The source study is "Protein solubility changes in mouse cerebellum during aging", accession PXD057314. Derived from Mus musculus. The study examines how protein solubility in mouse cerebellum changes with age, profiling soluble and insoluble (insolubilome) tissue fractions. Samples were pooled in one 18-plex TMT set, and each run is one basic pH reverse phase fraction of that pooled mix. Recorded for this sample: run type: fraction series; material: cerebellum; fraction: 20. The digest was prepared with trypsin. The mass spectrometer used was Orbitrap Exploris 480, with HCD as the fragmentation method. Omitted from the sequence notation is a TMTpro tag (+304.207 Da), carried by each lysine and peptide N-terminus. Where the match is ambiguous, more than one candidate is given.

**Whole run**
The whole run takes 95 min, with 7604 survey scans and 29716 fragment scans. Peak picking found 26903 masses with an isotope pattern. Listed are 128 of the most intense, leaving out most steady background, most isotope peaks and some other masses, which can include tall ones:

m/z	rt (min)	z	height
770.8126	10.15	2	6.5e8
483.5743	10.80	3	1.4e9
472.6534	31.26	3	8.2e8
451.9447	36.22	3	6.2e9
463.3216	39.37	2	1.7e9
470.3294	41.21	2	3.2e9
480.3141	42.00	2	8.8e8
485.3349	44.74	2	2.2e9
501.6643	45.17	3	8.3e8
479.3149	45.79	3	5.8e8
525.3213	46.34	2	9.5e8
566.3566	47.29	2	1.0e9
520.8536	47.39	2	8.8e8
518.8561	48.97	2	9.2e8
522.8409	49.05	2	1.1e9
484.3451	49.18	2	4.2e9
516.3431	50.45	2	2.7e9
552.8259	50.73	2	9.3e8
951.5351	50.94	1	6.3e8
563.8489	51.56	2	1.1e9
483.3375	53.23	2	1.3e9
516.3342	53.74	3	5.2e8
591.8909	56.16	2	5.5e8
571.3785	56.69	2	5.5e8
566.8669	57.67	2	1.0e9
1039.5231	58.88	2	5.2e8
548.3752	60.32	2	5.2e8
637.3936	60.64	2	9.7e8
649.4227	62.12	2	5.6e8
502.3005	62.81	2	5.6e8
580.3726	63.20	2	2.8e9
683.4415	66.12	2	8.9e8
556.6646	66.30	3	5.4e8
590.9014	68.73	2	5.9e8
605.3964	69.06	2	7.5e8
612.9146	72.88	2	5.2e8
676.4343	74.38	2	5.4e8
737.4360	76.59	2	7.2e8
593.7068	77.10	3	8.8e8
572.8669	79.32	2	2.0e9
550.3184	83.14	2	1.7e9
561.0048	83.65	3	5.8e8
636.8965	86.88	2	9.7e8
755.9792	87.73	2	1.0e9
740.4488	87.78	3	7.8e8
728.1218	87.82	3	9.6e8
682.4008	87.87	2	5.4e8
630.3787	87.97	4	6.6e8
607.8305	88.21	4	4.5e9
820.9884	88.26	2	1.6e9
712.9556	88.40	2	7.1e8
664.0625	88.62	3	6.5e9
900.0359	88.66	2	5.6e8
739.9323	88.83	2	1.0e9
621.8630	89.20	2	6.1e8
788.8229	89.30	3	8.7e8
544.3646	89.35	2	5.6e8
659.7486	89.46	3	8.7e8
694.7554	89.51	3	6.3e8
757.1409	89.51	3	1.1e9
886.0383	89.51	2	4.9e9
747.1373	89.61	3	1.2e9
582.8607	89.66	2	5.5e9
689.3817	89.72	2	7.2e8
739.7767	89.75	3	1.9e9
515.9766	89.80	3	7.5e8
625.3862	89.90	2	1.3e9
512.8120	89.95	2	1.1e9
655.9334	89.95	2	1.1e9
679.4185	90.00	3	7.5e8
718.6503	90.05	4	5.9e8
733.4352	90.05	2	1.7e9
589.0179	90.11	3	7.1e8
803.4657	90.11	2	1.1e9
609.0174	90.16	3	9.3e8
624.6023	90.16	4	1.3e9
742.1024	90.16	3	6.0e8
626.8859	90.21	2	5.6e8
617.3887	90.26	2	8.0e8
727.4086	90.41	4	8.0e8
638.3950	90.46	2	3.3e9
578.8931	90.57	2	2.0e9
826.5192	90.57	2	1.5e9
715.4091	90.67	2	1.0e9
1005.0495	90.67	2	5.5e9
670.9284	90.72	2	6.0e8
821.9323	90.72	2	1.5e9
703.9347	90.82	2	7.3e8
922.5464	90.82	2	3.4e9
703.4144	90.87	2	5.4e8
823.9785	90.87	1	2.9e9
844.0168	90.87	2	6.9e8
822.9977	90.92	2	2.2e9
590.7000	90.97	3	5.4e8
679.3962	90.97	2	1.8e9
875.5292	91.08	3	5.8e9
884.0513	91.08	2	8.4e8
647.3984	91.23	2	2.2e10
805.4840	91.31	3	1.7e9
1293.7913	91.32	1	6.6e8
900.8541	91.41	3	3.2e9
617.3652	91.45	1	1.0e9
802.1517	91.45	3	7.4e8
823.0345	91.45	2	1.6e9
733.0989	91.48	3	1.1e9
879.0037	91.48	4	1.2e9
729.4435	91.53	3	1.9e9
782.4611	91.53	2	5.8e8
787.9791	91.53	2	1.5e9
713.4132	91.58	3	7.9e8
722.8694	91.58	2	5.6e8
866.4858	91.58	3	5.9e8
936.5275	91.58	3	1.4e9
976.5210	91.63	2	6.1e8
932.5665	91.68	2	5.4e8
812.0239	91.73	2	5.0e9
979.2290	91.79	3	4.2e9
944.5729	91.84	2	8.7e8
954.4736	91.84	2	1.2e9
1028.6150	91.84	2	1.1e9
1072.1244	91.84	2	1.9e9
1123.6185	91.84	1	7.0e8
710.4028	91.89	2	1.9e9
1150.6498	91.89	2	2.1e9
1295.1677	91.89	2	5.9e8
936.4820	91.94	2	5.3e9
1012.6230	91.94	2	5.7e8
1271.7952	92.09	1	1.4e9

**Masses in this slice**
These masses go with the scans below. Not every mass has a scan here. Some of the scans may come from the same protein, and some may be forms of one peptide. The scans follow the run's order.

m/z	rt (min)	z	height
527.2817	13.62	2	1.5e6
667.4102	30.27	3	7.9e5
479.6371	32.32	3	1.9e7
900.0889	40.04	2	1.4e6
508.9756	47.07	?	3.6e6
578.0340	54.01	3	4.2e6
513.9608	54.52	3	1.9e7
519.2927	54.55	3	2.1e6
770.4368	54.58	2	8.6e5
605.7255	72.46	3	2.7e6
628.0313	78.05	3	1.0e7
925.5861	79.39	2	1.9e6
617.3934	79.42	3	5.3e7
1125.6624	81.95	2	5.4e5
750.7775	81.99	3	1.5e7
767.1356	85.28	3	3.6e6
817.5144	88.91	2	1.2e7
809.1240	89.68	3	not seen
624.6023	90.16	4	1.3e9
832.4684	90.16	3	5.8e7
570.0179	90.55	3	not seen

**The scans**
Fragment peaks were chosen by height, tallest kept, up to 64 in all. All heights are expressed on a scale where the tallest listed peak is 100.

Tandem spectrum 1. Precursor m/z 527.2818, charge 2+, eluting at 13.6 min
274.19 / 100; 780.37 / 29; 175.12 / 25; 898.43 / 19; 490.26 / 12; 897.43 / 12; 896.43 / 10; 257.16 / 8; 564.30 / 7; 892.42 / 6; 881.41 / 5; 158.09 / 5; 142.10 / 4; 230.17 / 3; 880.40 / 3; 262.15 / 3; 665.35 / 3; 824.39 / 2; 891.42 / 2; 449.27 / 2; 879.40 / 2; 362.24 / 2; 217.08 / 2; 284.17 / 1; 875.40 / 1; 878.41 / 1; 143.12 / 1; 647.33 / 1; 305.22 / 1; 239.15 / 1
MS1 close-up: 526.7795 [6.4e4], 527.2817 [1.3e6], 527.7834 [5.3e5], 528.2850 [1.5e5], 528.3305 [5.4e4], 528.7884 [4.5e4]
Matched peaks: 175.12 [y1]; 274.19 [y2]; 490.26 [y4]; 362.24 [b1]; 449.27 [b2]; 564.30 [b3]; 665.35 [b4]; 780.37 [b5]; 158.09 [y1-NH3]; 257.16 [y2-NH3]; 647.33 [b4-H2O]; 217.08 [int DT]; 305.22 [whole tag]
Best hit: GSDTDVR (99%)
From: Rho-associated protein kinase 2 (Rock2, P70336)

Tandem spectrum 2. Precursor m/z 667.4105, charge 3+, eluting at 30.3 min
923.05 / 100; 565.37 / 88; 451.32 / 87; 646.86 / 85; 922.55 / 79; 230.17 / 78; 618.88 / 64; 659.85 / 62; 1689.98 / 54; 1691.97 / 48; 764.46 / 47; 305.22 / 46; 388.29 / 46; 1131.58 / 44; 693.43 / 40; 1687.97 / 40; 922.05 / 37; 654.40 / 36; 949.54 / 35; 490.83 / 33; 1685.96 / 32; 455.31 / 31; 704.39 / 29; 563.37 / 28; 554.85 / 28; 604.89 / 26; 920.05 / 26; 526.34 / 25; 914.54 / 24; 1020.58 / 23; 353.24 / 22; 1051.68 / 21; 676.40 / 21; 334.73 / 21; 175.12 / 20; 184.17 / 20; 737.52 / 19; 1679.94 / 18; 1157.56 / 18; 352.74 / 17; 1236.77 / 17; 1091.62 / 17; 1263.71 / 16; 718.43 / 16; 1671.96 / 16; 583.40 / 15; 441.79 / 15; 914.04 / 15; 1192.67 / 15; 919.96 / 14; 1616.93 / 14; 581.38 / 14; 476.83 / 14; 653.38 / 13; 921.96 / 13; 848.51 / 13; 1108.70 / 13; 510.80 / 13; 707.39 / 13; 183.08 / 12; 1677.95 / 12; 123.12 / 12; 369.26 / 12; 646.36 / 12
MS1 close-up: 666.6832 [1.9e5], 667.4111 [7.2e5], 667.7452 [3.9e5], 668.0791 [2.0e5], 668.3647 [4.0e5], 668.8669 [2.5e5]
Matched peaks: 451.32 [y1]; 565.37 [y2]; 693.43 [y3]; 764.46 [y4]; 949.54 [y6]; 1020.58 [y7]; 510.80 [y7 2+]; 1091.62 [y8]; 1192.67 [y9]; 1263.71 [y10]; 737.52 [b1]; 369.26 [b1 2+]; 455.31 [b3 2+]; 490.83 [b4 2+]; 1051.68 [b5]; 526.34 [b5 2+]; 1108.70 [b6]; 554.85 [b6 2+]; 1236.77 [b7]; 618.88 [b7 2+]; 654.40 [b8 2+]; 718.43 [b9 2+]; 676.40 [y3-NH3]; 305.22 [whole tag]
Best hit: KATAAGQAQNK (99%)
From: Rho guanine nucleotide exchange factor 10-like protein (Arhgef10l, A2AWP8)

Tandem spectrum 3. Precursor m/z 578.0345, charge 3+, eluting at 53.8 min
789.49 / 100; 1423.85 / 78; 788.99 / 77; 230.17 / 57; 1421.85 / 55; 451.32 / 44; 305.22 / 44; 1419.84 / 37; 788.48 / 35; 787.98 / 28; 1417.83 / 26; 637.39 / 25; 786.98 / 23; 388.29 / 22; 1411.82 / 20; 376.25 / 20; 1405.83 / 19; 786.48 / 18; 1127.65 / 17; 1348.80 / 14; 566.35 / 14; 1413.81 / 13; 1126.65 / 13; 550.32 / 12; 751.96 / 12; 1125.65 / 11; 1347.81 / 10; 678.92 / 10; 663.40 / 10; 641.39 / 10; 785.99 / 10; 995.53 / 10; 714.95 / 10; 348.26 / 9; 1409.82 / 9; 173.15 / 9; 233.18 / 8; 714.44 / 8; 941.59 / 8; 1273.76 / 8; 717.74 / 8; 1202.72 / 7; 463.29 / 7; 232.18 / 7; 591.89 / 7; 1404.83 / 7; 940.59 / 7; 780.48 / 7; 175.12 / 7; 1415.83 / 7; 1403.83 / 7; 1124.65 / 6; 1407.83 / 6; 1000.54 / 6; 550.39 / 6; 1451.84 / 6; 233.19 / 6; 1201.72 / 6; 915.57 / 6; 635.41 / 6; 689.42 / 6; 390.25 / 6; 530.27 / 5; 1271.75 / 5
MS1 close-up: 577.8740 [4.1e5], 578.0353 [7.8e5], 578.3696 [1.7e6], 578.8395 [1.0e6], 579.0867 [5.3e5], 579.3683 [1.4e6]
Matched peaks: 451.32 [y1]; 566.35 [y2]; 637.39 [y3]; 591.89 [y5 2+]; 635.41 [y6 2+]; 678.92 [y7 2+]; 376.25 [b1]; 463.29 [b2]; 550.32 [b3]; 663.40 [b4]; 641.39 [b7 2+]; 348.26 [a1]; 305.22 [whole tag]
Best hit: ASSLKADK (99%)
From: Inositol polyphosphate-4-phosphatase type I A (Inpp4a, Q9EPW0)

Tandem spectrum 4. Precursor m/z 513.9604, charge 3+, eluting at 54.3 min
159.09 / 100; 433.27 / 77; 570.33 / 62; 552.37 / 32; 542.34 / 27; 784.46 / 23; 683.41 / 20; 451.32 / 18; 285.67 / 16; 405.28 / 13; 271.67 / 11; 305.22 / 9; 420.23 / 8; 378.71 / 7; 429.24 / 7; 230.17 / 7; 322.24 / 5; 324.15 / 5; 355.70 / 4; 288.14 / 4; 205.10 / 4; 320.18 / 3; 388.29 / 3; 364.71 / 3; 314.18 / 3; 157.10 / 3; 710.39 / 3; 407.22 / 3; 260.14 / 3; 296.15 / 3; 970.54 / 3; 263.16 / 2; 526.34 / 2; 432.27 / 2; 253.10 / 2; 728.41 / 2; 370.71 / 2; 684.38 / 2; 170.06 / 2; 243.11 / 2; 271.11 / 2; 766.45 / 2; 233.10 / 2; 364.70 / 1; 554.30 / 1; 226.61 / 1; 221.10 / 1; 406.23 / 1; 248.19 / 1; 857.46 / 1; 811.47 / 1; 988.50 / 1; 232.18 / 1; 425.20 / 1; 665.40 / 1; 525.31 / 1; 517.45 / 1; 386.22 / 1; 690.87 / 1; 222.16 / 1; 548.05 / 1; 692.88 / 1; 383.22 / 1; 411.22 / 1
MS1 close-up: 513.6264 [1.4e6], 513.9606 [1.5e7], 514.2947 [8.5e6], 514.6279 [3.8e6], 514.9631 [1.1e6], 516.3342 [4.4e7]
Matched peaks: 451.32 [y1]; 552.37 [y2]; 683.41 [y3]; 784.46 [y4]; 970.54 [y5]; 554.30 [y6 2+]; 433.27 [b1]; 570.33 [b2]; 285.67 [b2 2+]; 378.71 [b3 2+]; 857.46 [b4]; 429.24 [b4 2+]; 988.50 [b5]; 665.40 [y3-H2O]; 766.45 [y4-H2O]; 420.23 [b4-H2O 2+]; 405.28 [a1]; 542.34 [a2]; 205.10 [int TM-CO]; 233.10 [int TM]; 260.14 [int WT-CO]; 288.14 [int WT]; 296.15 [int HW-CO]; 324.15 [int HW]; 425.20 [int HWT]; 159.09 [immonium W]; 305.22 [whole tag]
Best hit: QHWTMTK (99%)
From: Transcription intermediary factor 1-beta (Trim28, Q62318)

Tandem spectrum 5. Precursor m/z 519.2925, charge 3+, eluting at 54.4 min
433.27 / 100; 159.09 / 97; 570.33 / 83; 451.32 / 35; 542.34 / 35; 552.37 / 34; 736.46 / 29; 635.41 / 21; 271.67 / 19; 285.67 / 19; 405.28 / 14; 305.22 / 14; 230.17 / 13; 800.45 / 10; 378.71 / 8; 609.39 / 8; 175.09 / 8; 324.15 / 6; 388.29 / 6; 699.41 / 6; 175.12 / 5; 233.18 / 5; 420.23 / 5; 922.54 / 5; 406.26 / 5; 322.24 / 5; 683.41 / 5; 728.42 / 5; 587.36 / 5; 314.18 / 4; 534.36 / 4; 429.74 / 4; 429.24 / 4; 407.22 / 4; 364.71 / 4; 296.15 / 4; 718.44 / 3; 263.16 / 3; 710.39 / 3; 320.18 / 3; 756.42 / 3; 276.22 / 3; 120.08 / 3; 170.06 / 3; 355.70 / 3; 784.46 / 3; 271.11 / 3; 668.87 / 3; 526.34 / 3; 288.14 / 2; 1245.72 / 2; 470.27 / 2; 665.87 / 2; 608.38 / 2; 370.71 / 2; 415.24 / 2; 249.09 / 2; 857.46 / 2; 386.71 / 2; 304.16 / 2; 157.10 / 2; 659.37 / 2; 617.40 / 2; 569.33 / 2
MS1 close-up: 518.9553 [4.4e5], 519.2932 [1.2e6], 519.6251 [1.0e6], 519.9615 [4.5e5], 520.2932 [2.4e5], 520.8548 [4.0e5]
Relative to scan 4, this peptide measures about 16.00 Da heavier. Recurring here: scan 4's b1, b2, b2 2+, b3 2+, b4, b4 2+, y1 and y2. Shifted by that mass: scan 4's y3 to 699.41, y4 to 800.45.
Matched peaks: 451.32 [y1]; 552.37 [y2]; 699.41 [y3]; 800.45 [y4]; 433.27 [b1]; 570.33 [b2]; 285.67 [b2 2+]; 756.42 [b3]; 378.71 [b3 2+]; 857.46 [b4]; 429.24 [b4 2+]; 534.36 [y2-H2O]; 635.41 [y3-CH4SO]; 736.46 [y4-CH4SO]; 922.54 [y5-CH4SO]; 420.23 [b4-H2O 2+]; 405.28 [a1]; 542.34 [a2]; 728.42 [a3]; 249.09 [int TM(ox)]; 288.14 [int WT]; 296.15 [int HW-CO]; 324.15 [int HW]; 159.09 [immonium W]; 305.22 [whole tag]; 429.74 [b4 2+ M+1]
Best hit: QHWTM(ox)TK (99%)
From: Transcription intermediary factor 1-beta (Trim28, Q62318)

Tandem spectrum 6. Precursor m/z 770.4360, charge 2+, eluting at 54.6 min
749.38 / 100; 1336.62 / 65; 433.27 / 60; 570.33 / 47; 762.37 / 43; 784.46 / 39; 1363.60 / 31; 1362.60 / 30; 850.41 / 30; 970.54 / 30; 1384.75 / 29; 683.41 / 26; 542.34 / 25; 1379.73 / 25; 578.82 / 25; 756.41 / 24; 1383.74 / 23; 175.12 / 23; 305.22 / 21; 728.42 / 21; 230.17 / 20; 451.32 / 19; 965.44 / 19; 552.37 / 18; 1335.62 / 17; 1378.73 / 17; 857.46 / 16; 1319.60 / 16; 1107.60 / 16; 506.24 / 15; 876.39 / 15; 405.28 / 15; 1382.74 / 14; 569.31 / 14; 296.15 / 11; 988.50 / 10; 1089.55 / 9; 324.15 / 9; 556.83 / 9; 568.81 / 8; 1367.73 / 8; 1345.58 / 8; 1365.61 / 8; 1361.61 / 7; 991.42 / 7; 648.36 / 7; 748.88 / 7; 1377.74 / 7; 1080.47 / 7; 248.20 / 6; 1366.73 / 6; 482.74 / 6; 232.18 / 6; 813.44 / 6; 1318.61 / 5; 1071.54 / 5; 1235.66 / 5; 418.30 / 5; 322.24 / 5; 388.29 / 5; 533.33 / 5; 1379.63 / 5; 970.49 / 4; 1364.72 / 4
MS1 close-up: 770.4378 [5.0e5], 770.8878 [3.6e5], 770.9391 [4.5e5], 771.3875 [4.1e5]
Same neutral mass as scan 4, in a different charge state and at about the same time. Recurring here: scan 4's b2, b4, b5, y1, y2, y3, y4 and y5.
Matched peaks: 451.32 [y1]; 552.37 [y2]; 683.41 [y3]; 784.46 [y4]; 970.54 [y5]; 1107.60 [y6]; 433.27 [b1]; 570.33 [b2]; 756.41 [b3]; 857.46 [b4]; 988.50 [b5]; 1089.55 [b6]; 970.49 [b5-H2O]; 1071.54 [b6-H2O]; 405.28 [a1]; 542.34 [a2]; 728.42 [a3]; 305.22 [whole tag]
Best hit: QHWTMTK (99%)
From: Transcription intermediary factor 1-beta (Trim28, Q62318)

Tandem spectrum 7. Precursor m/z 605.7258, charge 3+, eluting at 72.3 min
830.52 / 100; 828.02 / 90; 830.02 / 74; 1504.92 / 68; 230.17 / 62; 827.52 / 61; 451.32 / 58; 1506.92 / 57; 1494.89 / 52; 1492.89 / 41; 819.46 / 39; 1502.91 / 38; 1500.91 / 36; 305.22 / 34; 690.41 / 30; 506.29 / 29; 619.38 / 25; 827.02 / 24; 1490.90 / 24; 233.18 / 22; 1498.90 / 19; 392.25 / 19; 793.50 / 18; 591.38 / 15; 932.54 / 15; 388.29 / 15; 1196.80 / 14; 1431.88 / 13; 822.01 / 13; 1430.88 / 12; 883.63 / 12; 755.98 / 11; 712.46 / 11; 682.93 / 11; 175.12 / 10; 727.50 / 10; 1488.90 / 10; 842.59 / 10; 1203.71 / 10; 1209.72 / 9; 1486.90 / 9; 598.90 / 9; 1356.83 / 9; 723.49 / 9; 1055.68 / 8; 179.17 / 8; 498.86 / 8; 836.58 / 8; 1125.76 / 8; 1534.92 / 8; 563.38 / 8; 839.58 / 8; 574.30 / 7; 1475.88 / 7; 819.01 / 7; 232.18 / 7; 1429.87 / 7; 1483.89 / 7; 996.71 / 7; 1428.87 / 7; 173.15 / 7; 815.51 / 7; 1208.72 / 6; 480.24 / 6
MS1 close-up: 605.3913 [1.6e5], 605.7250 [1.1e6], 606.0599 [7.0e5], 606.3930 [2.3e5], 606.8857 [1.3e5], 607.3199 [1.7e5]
Matched peaks: 451.32 [y1]; 883.63 [y2]; 996.71 [y3]; 498.86 [y3 2+]; 1125.76 [y4]; 563.38 [y4 2+]; 1196.80 [y5]; 598.90 [y5 2+]; 712.46 [y7 2+]; 392.25 [b1]; 506.29 [b2]; 619.38 [b3]; 690.41 [b4]; 819.46 [b5]; 932.54 [b6]; 682.93 [b7 2+]; 591.38 [a3]; 305.22 [whole tag]
Best hit: SNIAELKK (99%)
From: Uveal autoantigen with coiled-coil domains and ankyrin repeats (Uaca, Q8CGB3)

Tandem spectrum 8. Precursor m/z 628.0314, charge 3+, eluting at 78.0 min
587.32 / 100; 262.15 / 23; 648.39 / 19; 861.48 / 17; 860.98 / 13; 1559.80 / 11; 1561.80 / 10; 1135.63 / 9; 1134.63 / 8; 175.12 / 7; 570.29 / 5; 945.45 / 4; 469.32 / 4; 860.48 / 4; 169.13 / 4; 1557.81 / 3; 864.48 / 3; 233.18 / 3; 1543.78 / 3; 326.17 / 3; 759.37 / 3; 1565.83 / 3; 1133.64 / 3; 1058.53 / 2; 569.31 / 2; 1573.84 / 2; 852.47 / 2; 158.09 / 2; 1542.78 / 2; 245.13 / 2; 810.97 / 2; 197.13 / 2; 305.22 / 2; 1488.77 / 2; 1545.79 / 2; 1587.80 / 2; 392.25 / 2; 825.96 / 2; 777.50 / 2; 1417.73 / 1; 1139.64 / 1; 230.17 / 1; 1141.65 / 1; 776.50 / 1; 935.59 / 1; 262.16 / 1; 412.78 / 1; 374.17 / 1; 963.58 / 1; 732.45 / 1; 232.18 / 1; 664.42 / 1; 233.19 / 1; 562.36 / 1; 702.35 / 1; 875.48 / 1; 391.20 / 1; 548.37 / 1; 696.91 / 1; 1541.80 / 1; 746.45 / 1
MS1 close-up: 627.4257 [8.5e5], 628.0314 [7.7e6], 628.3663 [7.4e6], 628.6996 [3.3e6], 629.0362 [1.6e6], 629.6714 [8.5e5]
Matched peaks: 175.12 [y1]; 262.15 [y2]; 391.20 [y3]; 587.32 [y5]; 702.35 [y6]; 759.37 [y7]; 945.45 [y8]; 1058.53 [y9]; 392.25 [b1]; 412.78 [b2 2+]; 469.32 [b3 2+]; 562.36 [b4 2+]; 648.39 [b6 2+]; 696.91 [b7 2+]; 746.45 [b8 2+]; 810.97 [b9 2+]; 158.09 [y1-NH3]; 245.13 [y2-NH3]; 374.17 [y3-NH3]; 569.31 [y5-H2O]; 570.29 [y5-NH3]; 169.13 [int PV-CO]; 197.13 [int PV]; 326.17 [int PVE]; 305.22 [whole tag]
Best hit: SKLWGDPVESR (99%)
From: SH3 and multiple ankyrin repeat domains protein 3 (Shank3, Q4ACU6)

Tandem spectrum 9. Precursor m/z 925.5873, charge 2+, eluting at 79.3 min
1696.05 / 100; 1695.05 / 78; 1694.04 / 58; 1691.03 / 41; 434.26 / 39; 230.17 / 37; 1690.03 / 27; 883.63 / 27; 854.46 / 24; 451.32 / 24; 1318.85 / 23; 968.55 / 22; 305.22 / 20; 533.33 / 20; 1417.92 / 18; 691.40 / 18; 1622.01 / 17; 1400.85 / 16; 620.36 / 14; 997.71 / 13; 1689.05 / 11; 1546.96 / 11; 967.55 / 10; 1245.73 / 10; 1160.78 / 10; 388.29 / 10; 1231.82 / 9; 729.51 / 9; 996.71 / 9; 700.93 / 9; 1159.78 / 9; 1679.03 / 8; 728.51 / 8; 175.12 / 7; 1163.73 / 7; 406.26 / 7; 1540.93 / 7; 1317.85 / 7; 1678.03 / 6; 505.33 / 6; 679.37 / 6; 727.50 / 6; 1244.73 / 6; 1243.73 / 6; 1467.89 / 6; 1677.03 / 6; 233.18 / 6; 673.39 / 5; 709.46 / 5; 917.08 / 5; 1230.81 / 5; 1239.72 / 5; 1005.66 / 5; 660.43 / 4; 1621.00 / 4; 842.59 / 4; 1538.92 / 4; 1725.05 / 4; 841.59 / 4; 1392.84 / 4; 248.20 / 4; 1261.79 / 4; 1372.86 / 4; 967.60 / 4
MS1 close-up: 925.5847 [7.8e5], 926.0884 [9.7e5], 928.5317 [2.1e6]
Matched peaks: 451.32 [y1]; 883.63 [y2]; 996.71 [y3]; 1159.78 [y4]; 1230.81 [y5]; 1317.85 [y6]; 434.26 [b1]; 533.33 [b2]; 620.36 [b3]; 691.40 [b4]; 854.46 [b5]; 967.55 [b6]; 673.39 [b4-H2O]; 406.26 [a1]; 505.33 [a2]; 917.08 [p-NH3 2+]; 709.46 [int YIK]; 305.22 [whole tag]; 1160.78 [y4 M+1]
Best hit: EVSAYIKK (99%)
From: Elongation factor 1-alpha 2 (Eef1a2, P62631)

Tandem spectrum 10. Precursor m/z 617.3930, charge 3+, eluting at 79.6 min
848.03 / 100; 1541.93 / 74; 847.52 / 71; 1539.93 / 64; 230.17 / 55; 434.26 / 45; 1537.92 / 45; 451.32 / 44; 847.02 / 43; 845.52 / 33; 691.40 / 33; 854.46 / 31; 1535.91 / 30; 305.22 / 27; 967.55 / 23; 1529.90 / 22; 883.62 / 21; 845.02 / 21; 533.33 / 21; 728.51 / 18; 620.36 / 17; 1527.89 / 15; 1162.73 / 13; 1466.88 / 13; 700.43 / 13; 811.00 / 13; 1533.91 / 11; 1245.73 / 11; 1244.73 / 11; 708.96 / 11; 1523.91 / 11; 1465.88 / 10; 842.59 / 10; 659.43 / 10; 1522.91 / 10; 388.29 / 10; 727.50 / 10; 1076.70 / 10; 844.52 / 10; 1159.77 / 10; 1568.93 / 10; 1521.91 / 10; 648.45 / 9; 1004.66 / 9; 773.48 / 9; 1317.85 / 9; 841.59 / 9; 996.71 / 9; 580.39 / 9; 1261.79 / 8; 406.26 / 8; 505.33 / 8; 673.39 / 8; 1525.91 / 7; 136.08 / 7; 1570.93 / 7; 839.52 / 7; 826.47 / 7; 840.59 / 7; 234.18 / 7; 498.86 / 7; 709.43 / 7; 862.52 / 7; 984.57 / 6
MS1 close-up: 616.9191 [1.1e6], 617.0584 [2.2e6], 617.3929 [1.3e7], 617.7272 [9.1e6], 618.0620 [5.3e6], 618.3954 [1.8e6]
Same neutral mass as scan 9, in a different charge state and at about the same time. The peaks in common include scan 9's b4, b5, b6, y1, y2, y3, y4 and y6.
Matched peaks: 451.32 [y1]; 883.62 [y2]; 996.71 [y3]; 498.86 [y3 2+]; 1159.77 [y4]; 580.39 [y4 2+]; 1317.85 [y6]; 659.43 [y6 2+]; 708.96 [y7 2+]; 434.26 [b1]; 533.33 [b2]; 620.36 [b3]; 691.40 [b4]; 854.46 [b5]; 967.55 [b6]; 700.43 [b7 2+]; 673.39 [b4-H2O]; 406.26 [a1]; 505.33 [a2]; 826.47 [a5]; 136.08 [immonium Y]; 305.22 [whole tag]
Best hit: EVSAYIKK (99%)
From: Elongation factor 1-alpha 2 (Eef1a2, P62631)

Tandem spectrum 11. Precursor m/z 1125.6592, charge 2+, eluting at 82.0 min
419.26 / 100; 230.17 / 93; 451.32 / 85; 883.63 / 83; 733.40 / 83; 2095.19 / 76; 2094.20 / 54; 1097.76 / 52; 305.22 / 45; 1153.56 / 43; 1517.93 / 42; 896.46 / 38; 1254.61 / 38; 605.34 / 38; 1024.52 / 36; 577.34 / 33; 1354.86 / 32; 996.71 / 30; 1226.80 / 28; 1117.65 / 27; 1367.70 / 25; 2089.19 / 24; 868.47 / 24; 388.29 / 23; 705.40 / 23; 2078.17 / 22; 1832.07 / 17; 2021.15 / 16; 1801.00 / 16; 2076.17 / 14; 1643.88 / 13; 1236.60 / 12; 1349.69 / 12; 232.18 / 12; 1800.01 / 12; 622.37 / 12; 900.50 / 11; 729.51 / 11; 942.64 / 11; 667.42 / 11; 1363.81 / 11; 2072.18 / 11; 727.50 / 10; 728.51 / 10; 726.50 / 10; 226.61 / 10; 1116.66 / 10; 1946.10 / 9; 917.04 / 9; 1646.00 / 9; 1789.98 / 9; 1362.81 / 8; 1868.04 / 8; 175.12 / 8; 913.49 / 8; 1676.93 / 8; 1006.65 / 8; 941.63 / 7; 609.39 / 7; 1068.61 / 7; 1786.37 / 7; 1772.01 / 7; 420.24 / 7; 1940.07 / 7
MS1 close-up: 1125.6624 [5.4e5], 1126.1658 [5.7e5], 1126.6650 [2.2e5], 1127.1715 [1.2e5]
Matched peaks: 451.32 [y1]; 883.63 [y2]; 996.71 [y3]; 1097.76 [y4]; 1226.80 [y5]; 1354.86 [y6]; 1517.93 [y7]; 1646.00 [y8]; 1832.07 [y9]; 419.26 [b1]; 605.34 [b2]; 733.40 [b3]; 896.46 [b4]; 1024.52 [b5]; 1153.56 [b6]; 1254.61 [b7]; 1367.70 [b8]; 1800.01 [b9]; 900.50 [b9 2+]; 1236.60 [b7-H2O]; 1349.69 [b8-H2O]; 577.34 [a2]; 705.40 [a3]; 868.47 [a4]; 1772.01 [a9]; 1116.66 [p-H2O 2+]; 305.22 [whole tag]; 1801.00 [b9 M+1]
Best hit: NWQYQETIKK (99%)
From: 26S proteasome non-ATPase regulatory subunit 6 (Psmd6, Q99JI4)

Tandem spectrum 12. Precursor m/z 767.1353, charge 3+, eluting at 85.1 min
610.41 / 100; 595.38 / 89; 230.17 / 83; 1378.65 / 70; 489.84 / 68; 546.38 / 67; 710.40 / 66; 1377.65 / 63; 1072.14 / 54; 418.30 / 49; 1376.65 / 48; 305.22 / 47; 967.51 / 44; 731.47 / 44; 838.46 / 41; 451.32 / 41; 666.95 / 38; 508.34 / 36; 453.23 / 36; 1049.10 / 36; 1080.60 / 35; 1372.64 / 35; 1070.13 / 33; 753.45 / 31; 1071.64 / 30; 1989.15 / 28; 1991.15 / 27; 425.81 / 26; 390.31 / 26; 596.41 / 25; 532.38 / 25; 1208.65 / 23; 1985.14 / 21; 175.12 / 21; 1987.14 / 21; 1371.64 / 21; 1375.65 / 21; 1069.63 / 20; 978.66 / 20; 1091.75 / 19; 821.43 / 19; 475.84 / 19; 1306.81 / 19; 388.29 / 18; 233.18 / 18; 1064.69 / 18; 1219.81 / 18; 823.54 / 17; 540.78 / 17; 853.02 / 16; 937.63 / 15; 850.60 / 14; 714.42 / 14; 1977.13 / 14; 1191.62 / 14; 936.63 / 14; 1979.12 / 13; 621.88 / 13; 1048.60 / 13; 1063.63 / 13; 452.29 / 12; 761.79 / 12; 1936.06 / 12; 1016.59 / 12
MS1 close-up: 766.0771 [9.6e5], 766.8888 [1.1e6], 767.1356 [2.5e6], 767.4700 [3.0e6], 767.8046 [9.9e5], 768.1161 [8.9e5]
Matched peaks: 451.32 [y1]; 508.34 [y2]; 595.38 [y3]; 710.40 [y4]; 838.46 [y5]; 967.51 [y6]; 1080.60 [y7]; 1208.65 [y8]; 418.30 [b1]; 850.60 [b2]; 425.81 [b2 2+]; 978.66 [b3]; 489.84 [b3 2+]; 1091.75 [b4]; 546.38 [b4 2+]; 1219.81 [b5]; 610.41 [b5 2+]; 666.95 [b6 2+]; 731.47 [b7 2+]; 853.02 [b9 2+]; 821.43 [y5-NH3]; 1191.62 [y8-NH3]; 390.31 [a1]; 305.22 [whole tag]
Best hit: IKQIQLEQDSGK (99%)
From: Glutamyl-tRNA(Gln) amidotransferase subunit B, mitochondrial (Gatb, Q99JT1)

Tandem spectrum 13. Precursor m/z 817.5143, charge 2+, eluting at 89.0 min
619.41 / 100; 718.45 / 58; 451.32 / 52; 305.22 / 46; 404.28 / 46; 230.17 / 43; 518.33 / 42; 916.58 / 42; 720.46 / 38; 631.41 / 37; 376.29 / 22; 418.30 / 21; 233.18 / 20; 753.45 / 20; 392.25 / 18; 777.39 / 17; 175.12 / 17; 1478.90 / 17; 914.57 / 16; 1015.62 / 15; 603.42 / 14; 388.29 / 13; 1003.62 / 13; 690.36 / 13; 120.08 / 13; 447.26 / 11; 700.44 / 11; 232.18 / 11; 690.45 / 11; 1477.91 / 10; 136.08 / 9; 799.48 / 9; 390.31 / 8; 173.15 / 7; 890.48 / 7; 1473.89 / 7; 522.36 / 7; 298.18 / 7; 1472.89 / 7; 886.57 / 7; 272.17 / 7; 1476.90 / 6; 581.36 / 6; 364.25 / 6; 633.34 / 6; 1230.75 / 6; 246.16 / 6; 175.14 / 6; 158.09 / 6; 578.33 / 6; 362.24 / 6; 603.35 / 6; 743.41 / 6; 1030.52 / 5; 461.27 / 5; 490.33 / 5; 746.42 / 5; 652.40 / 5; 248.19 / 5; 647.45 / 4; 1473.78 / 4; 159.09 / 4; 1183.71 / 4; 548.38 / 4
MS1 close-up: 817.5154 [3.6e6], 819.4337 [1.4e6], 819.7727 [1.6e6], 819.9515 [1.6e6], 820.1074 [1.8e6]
Matched peaks: 451.32 [y1]; 522.36 [y2]; 619.41 [y3]; 720.46 [y4]; 916.58 [y6]; 1003.62 [y7]; 1230.75 [y9]; 404.28 [b1]; 518.33 [b2]; 631.41 [b3]; 718.45 [b4]; 914.57 [b6]; 1015.62 [b7]; 1183.71 [b9]; 700.44 [b4-H2O]; 376.29 [a1]; 490.33 [a2]; 603.42 [a3]; 690.45 [a4]; 886.57 [a6]; 298.18 [int LSP]; 305.22 [whole tag]
Best hit: VNLSPVTPAK (99%)
From: Capping protein-inhibiting regulator of actin dynamics (Cracd, Q5PR69)

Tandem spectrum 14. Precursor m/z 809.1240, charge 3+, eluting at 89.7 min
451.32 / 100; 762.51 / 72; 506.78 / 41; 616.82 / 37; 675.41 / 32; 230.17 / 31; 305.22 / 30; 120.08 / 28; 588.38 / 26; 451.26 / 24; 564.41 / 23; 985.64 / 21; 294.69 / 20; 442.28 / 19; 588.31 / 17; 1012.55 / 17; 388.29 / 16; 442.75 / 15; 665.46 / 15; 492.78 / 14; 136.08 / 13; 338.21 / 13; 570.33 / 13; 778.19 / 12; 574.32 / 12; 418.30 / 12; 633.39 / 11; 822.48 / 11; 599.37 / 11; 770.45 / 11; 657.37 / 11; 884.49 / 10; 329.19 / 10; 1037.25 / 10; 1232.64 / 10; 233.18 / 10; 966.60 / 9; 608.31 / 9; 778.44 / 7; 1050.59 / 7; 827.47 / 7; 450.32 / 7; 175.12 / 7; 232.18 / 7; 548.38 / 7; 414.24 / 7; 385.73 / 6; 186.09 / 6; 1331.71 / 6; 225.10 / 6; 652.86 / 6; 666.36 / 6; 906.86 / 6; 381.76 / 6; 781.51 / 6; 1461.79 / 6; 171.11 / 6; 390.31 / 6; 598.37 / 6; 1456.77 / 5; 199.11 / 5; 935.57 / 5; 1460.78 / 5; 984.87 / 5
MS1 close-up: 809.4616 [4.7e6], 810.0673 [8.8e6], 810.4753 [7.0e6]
Matched peaks: 451.32 [y1]; 564.41 [y2]; 665.46 [y3]; 762.51 [y4]; 381.76 [y4 2+]; 966.60 [y6]; 442.28 [b1]; 570.33 [b2]; 657.37 [b3]; 329.19 [b3 2+]; 770.45 [b4]; 385.73 [b4 2+]; 827.47 [b5]; 414.24 [b5 2+]; 884.49 [b6]; 442.75 [b6 2+]; 1012.55 [b7]; 506.78 [b7 2+]; 588.31 [b8 2+]; 1232.64 [b9]; 616.82 [b9 2+]; 1331.71 [b10]; 666.36 [b10 2+]; 608.31 [b9-NH3 2+]; 171.11 [int LG]; 186.09 [int GQ]; 199.11 [int PT]; 120.08 [immonium F]; 136.08 [immonium Y]; 305.22 [whole tag]
Best hit: HQSLGGQYGVQGFPTIK (99%)
From: Protein disulfide-isomerase A6 (Pdia6, Q922R8)

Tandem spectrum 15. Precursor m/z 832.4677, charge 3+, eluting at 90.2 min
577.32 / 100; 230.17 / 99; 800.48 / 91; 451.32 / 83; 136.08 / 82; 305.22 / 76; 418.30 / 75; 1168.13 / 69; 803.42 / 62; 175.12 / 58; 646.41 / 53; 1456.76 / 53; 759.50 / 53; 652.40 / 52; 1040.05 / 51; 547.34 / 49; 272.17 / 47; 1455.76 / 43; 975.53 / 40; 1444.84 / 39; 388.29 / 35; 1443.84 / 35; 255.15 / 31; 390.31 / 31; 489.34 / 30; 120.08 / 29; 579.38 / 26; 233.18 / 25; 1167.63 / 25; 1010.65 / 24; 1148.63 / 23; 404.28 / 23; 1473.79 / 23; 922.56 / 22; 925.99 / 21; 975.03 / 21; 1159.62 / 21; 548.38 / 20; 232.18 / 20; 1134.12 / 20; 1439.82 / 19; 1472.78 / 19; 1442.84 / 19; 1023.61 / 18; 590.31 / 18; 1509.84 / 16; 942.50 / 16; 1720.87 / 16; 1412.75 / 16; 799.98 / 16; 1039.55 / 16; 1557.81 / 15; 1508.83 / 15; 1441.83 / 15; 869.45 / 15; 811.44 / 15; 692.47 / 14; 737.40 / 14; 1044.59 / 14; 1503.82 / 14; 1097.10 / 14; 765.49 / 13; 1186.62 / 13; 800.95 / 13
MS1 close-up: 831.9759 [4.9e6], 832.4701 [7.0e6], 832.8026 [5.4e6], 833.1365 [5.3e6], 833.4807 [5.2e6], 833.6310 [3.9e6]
Matched peaks: 175.12 [y1]; 272.17 [y2]; 577.32 [y5]; 803.42 [y7]; 1472.78 [y13]; 975.03 [y17 2+]; 1039.55 [y18 2+]; 418.30 [b1]; 547.34 [b2]; 646.41 [b3]; 759.50 [b4]; 922.56 [b5]; 1023.61 [b6]; 255.15 [y2-NH3]; 942.50 [y8-NH3]; 1186.62 [y10-NH3]; 1455.76 [y13-NH3]; 390.31 [a1]; 136.08 [immonium Y]; 305.22 [whole tag]; 975.53 [y17 2+ M+1]; 1456.76 [y13-NH3 M+1]; 1473.79 [y13 M+1]
Best hit: IEVLYTPTAMIRPEPAHPR (99%)
From: Cell adhesion molecule 3 (Cadm3, Q99N28)

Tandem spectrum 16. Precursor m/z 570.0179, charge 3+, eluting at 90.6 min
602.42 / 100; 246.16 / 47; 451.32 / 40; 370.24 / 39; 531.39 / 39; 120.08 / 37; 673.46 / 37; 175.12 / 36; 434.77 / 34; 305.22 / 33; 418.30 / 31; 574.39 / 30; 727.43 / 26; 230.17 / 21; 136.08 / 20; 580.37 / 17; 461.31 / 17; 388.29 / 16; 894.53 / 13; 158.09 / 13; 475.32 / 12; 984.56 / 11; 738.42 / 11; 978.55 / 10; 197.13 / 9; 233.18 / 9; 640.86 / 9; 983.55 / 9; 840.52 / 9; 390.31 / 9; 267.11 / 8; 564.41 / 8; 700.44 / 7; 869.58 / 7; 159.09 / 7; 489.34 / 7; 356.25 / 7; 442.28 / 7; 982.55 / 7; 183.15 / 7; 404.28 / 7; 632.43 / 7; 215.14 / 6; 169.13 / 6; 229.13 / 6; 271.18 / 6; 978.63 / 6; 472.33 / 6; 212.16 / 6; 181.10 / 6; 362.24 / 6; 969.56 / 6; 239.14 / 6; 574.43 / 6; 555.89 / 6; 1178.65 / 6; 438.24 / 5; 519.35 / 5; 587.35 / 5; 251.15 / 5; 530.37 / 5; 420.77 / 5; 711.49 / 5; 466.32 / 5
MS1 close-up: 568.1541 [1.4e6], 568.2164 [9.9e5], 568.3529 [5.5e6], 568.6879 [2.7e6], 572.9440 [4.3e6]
Matched peaks: 451.32 [y1]; 580.37 [y2]; 727.43 [y3]; 840.52 [y4]; 969.56 [y5]; 418.30 [b1]; 531.39 [b2]; 602.42 [b3]; 370.24 [b4 2+]; 434.77 [b5 2+]; 390.31 [a1]; 574.43 [a3]; 267.11 [int HE]; 120.08 [immonium F]; 305.22 [whole tag]
Best hit: LLAHEIFEK (99%)
From: ATP-dependent RNA helicase SUPV3L1, mitochondrial (Supv3l1, Q80YD1)

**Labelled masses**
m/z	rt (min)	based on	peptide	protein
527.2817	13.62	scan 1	GSDTDVR	Rock2
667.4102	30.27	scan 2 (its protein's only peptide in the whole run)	KATAAGQAQNK	Arhgef10l (rests on one peptide)
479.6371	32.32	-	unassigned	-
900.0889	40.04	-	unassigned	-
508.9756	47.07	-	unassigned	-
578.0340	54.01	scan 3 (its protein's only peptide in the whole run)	ASSLKADK	Inpp4a (rests on one peptide)
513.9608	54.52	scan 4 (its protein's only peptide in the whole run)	QHWTMTK	Trim28 (rests on one peptide)
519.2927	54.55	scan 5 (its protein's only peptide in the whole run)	QHWTM(ox)TK	Trim28 (rests on one peptide)
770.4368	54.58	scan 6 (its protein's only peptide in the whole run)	QHWTMTK	Trim28 (rests on one peptide)
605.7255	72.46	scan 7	SNIAELKK	Uaca
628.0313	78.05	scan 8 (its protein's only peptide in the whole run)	SKLWGDPVESR	Shank3 (rests on one peptide)
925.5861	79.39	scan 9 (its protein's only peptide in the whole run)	EVSAYIKK	Eef1a2 (rests on one peptide)
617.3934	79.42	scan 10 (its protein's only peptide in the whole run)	EVSAYIKK	Eef1a2 (rests on one peptide)
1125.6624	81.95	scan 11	NWQYQETIKK	Psmd6
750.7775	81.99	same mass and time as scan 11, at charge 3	NWQYQETIKK	Psmd6
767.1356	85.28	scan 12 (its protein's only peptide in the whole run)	IKQIQLEQDSGK	Gatb (rests on one peptide)
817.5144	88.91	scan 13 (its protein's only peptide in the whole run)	VNLSPVTPAK	Cracd (rests on one peptide)
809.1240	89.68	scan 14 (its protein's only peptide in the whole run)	HQSLGGQYGVQGFPTIK	Pdia6 (rests on one peptide)
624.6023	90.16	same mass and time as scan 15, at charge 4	IEVLYTPTAMIRPEPAHPR	Cadm3
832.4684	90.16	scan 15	IEVLYTPTAMIRPEPAHPR	Cadm3
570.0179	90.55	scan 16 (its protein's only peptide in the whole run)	LLAHEIFEK	Supv3l1 (rests on one peptide)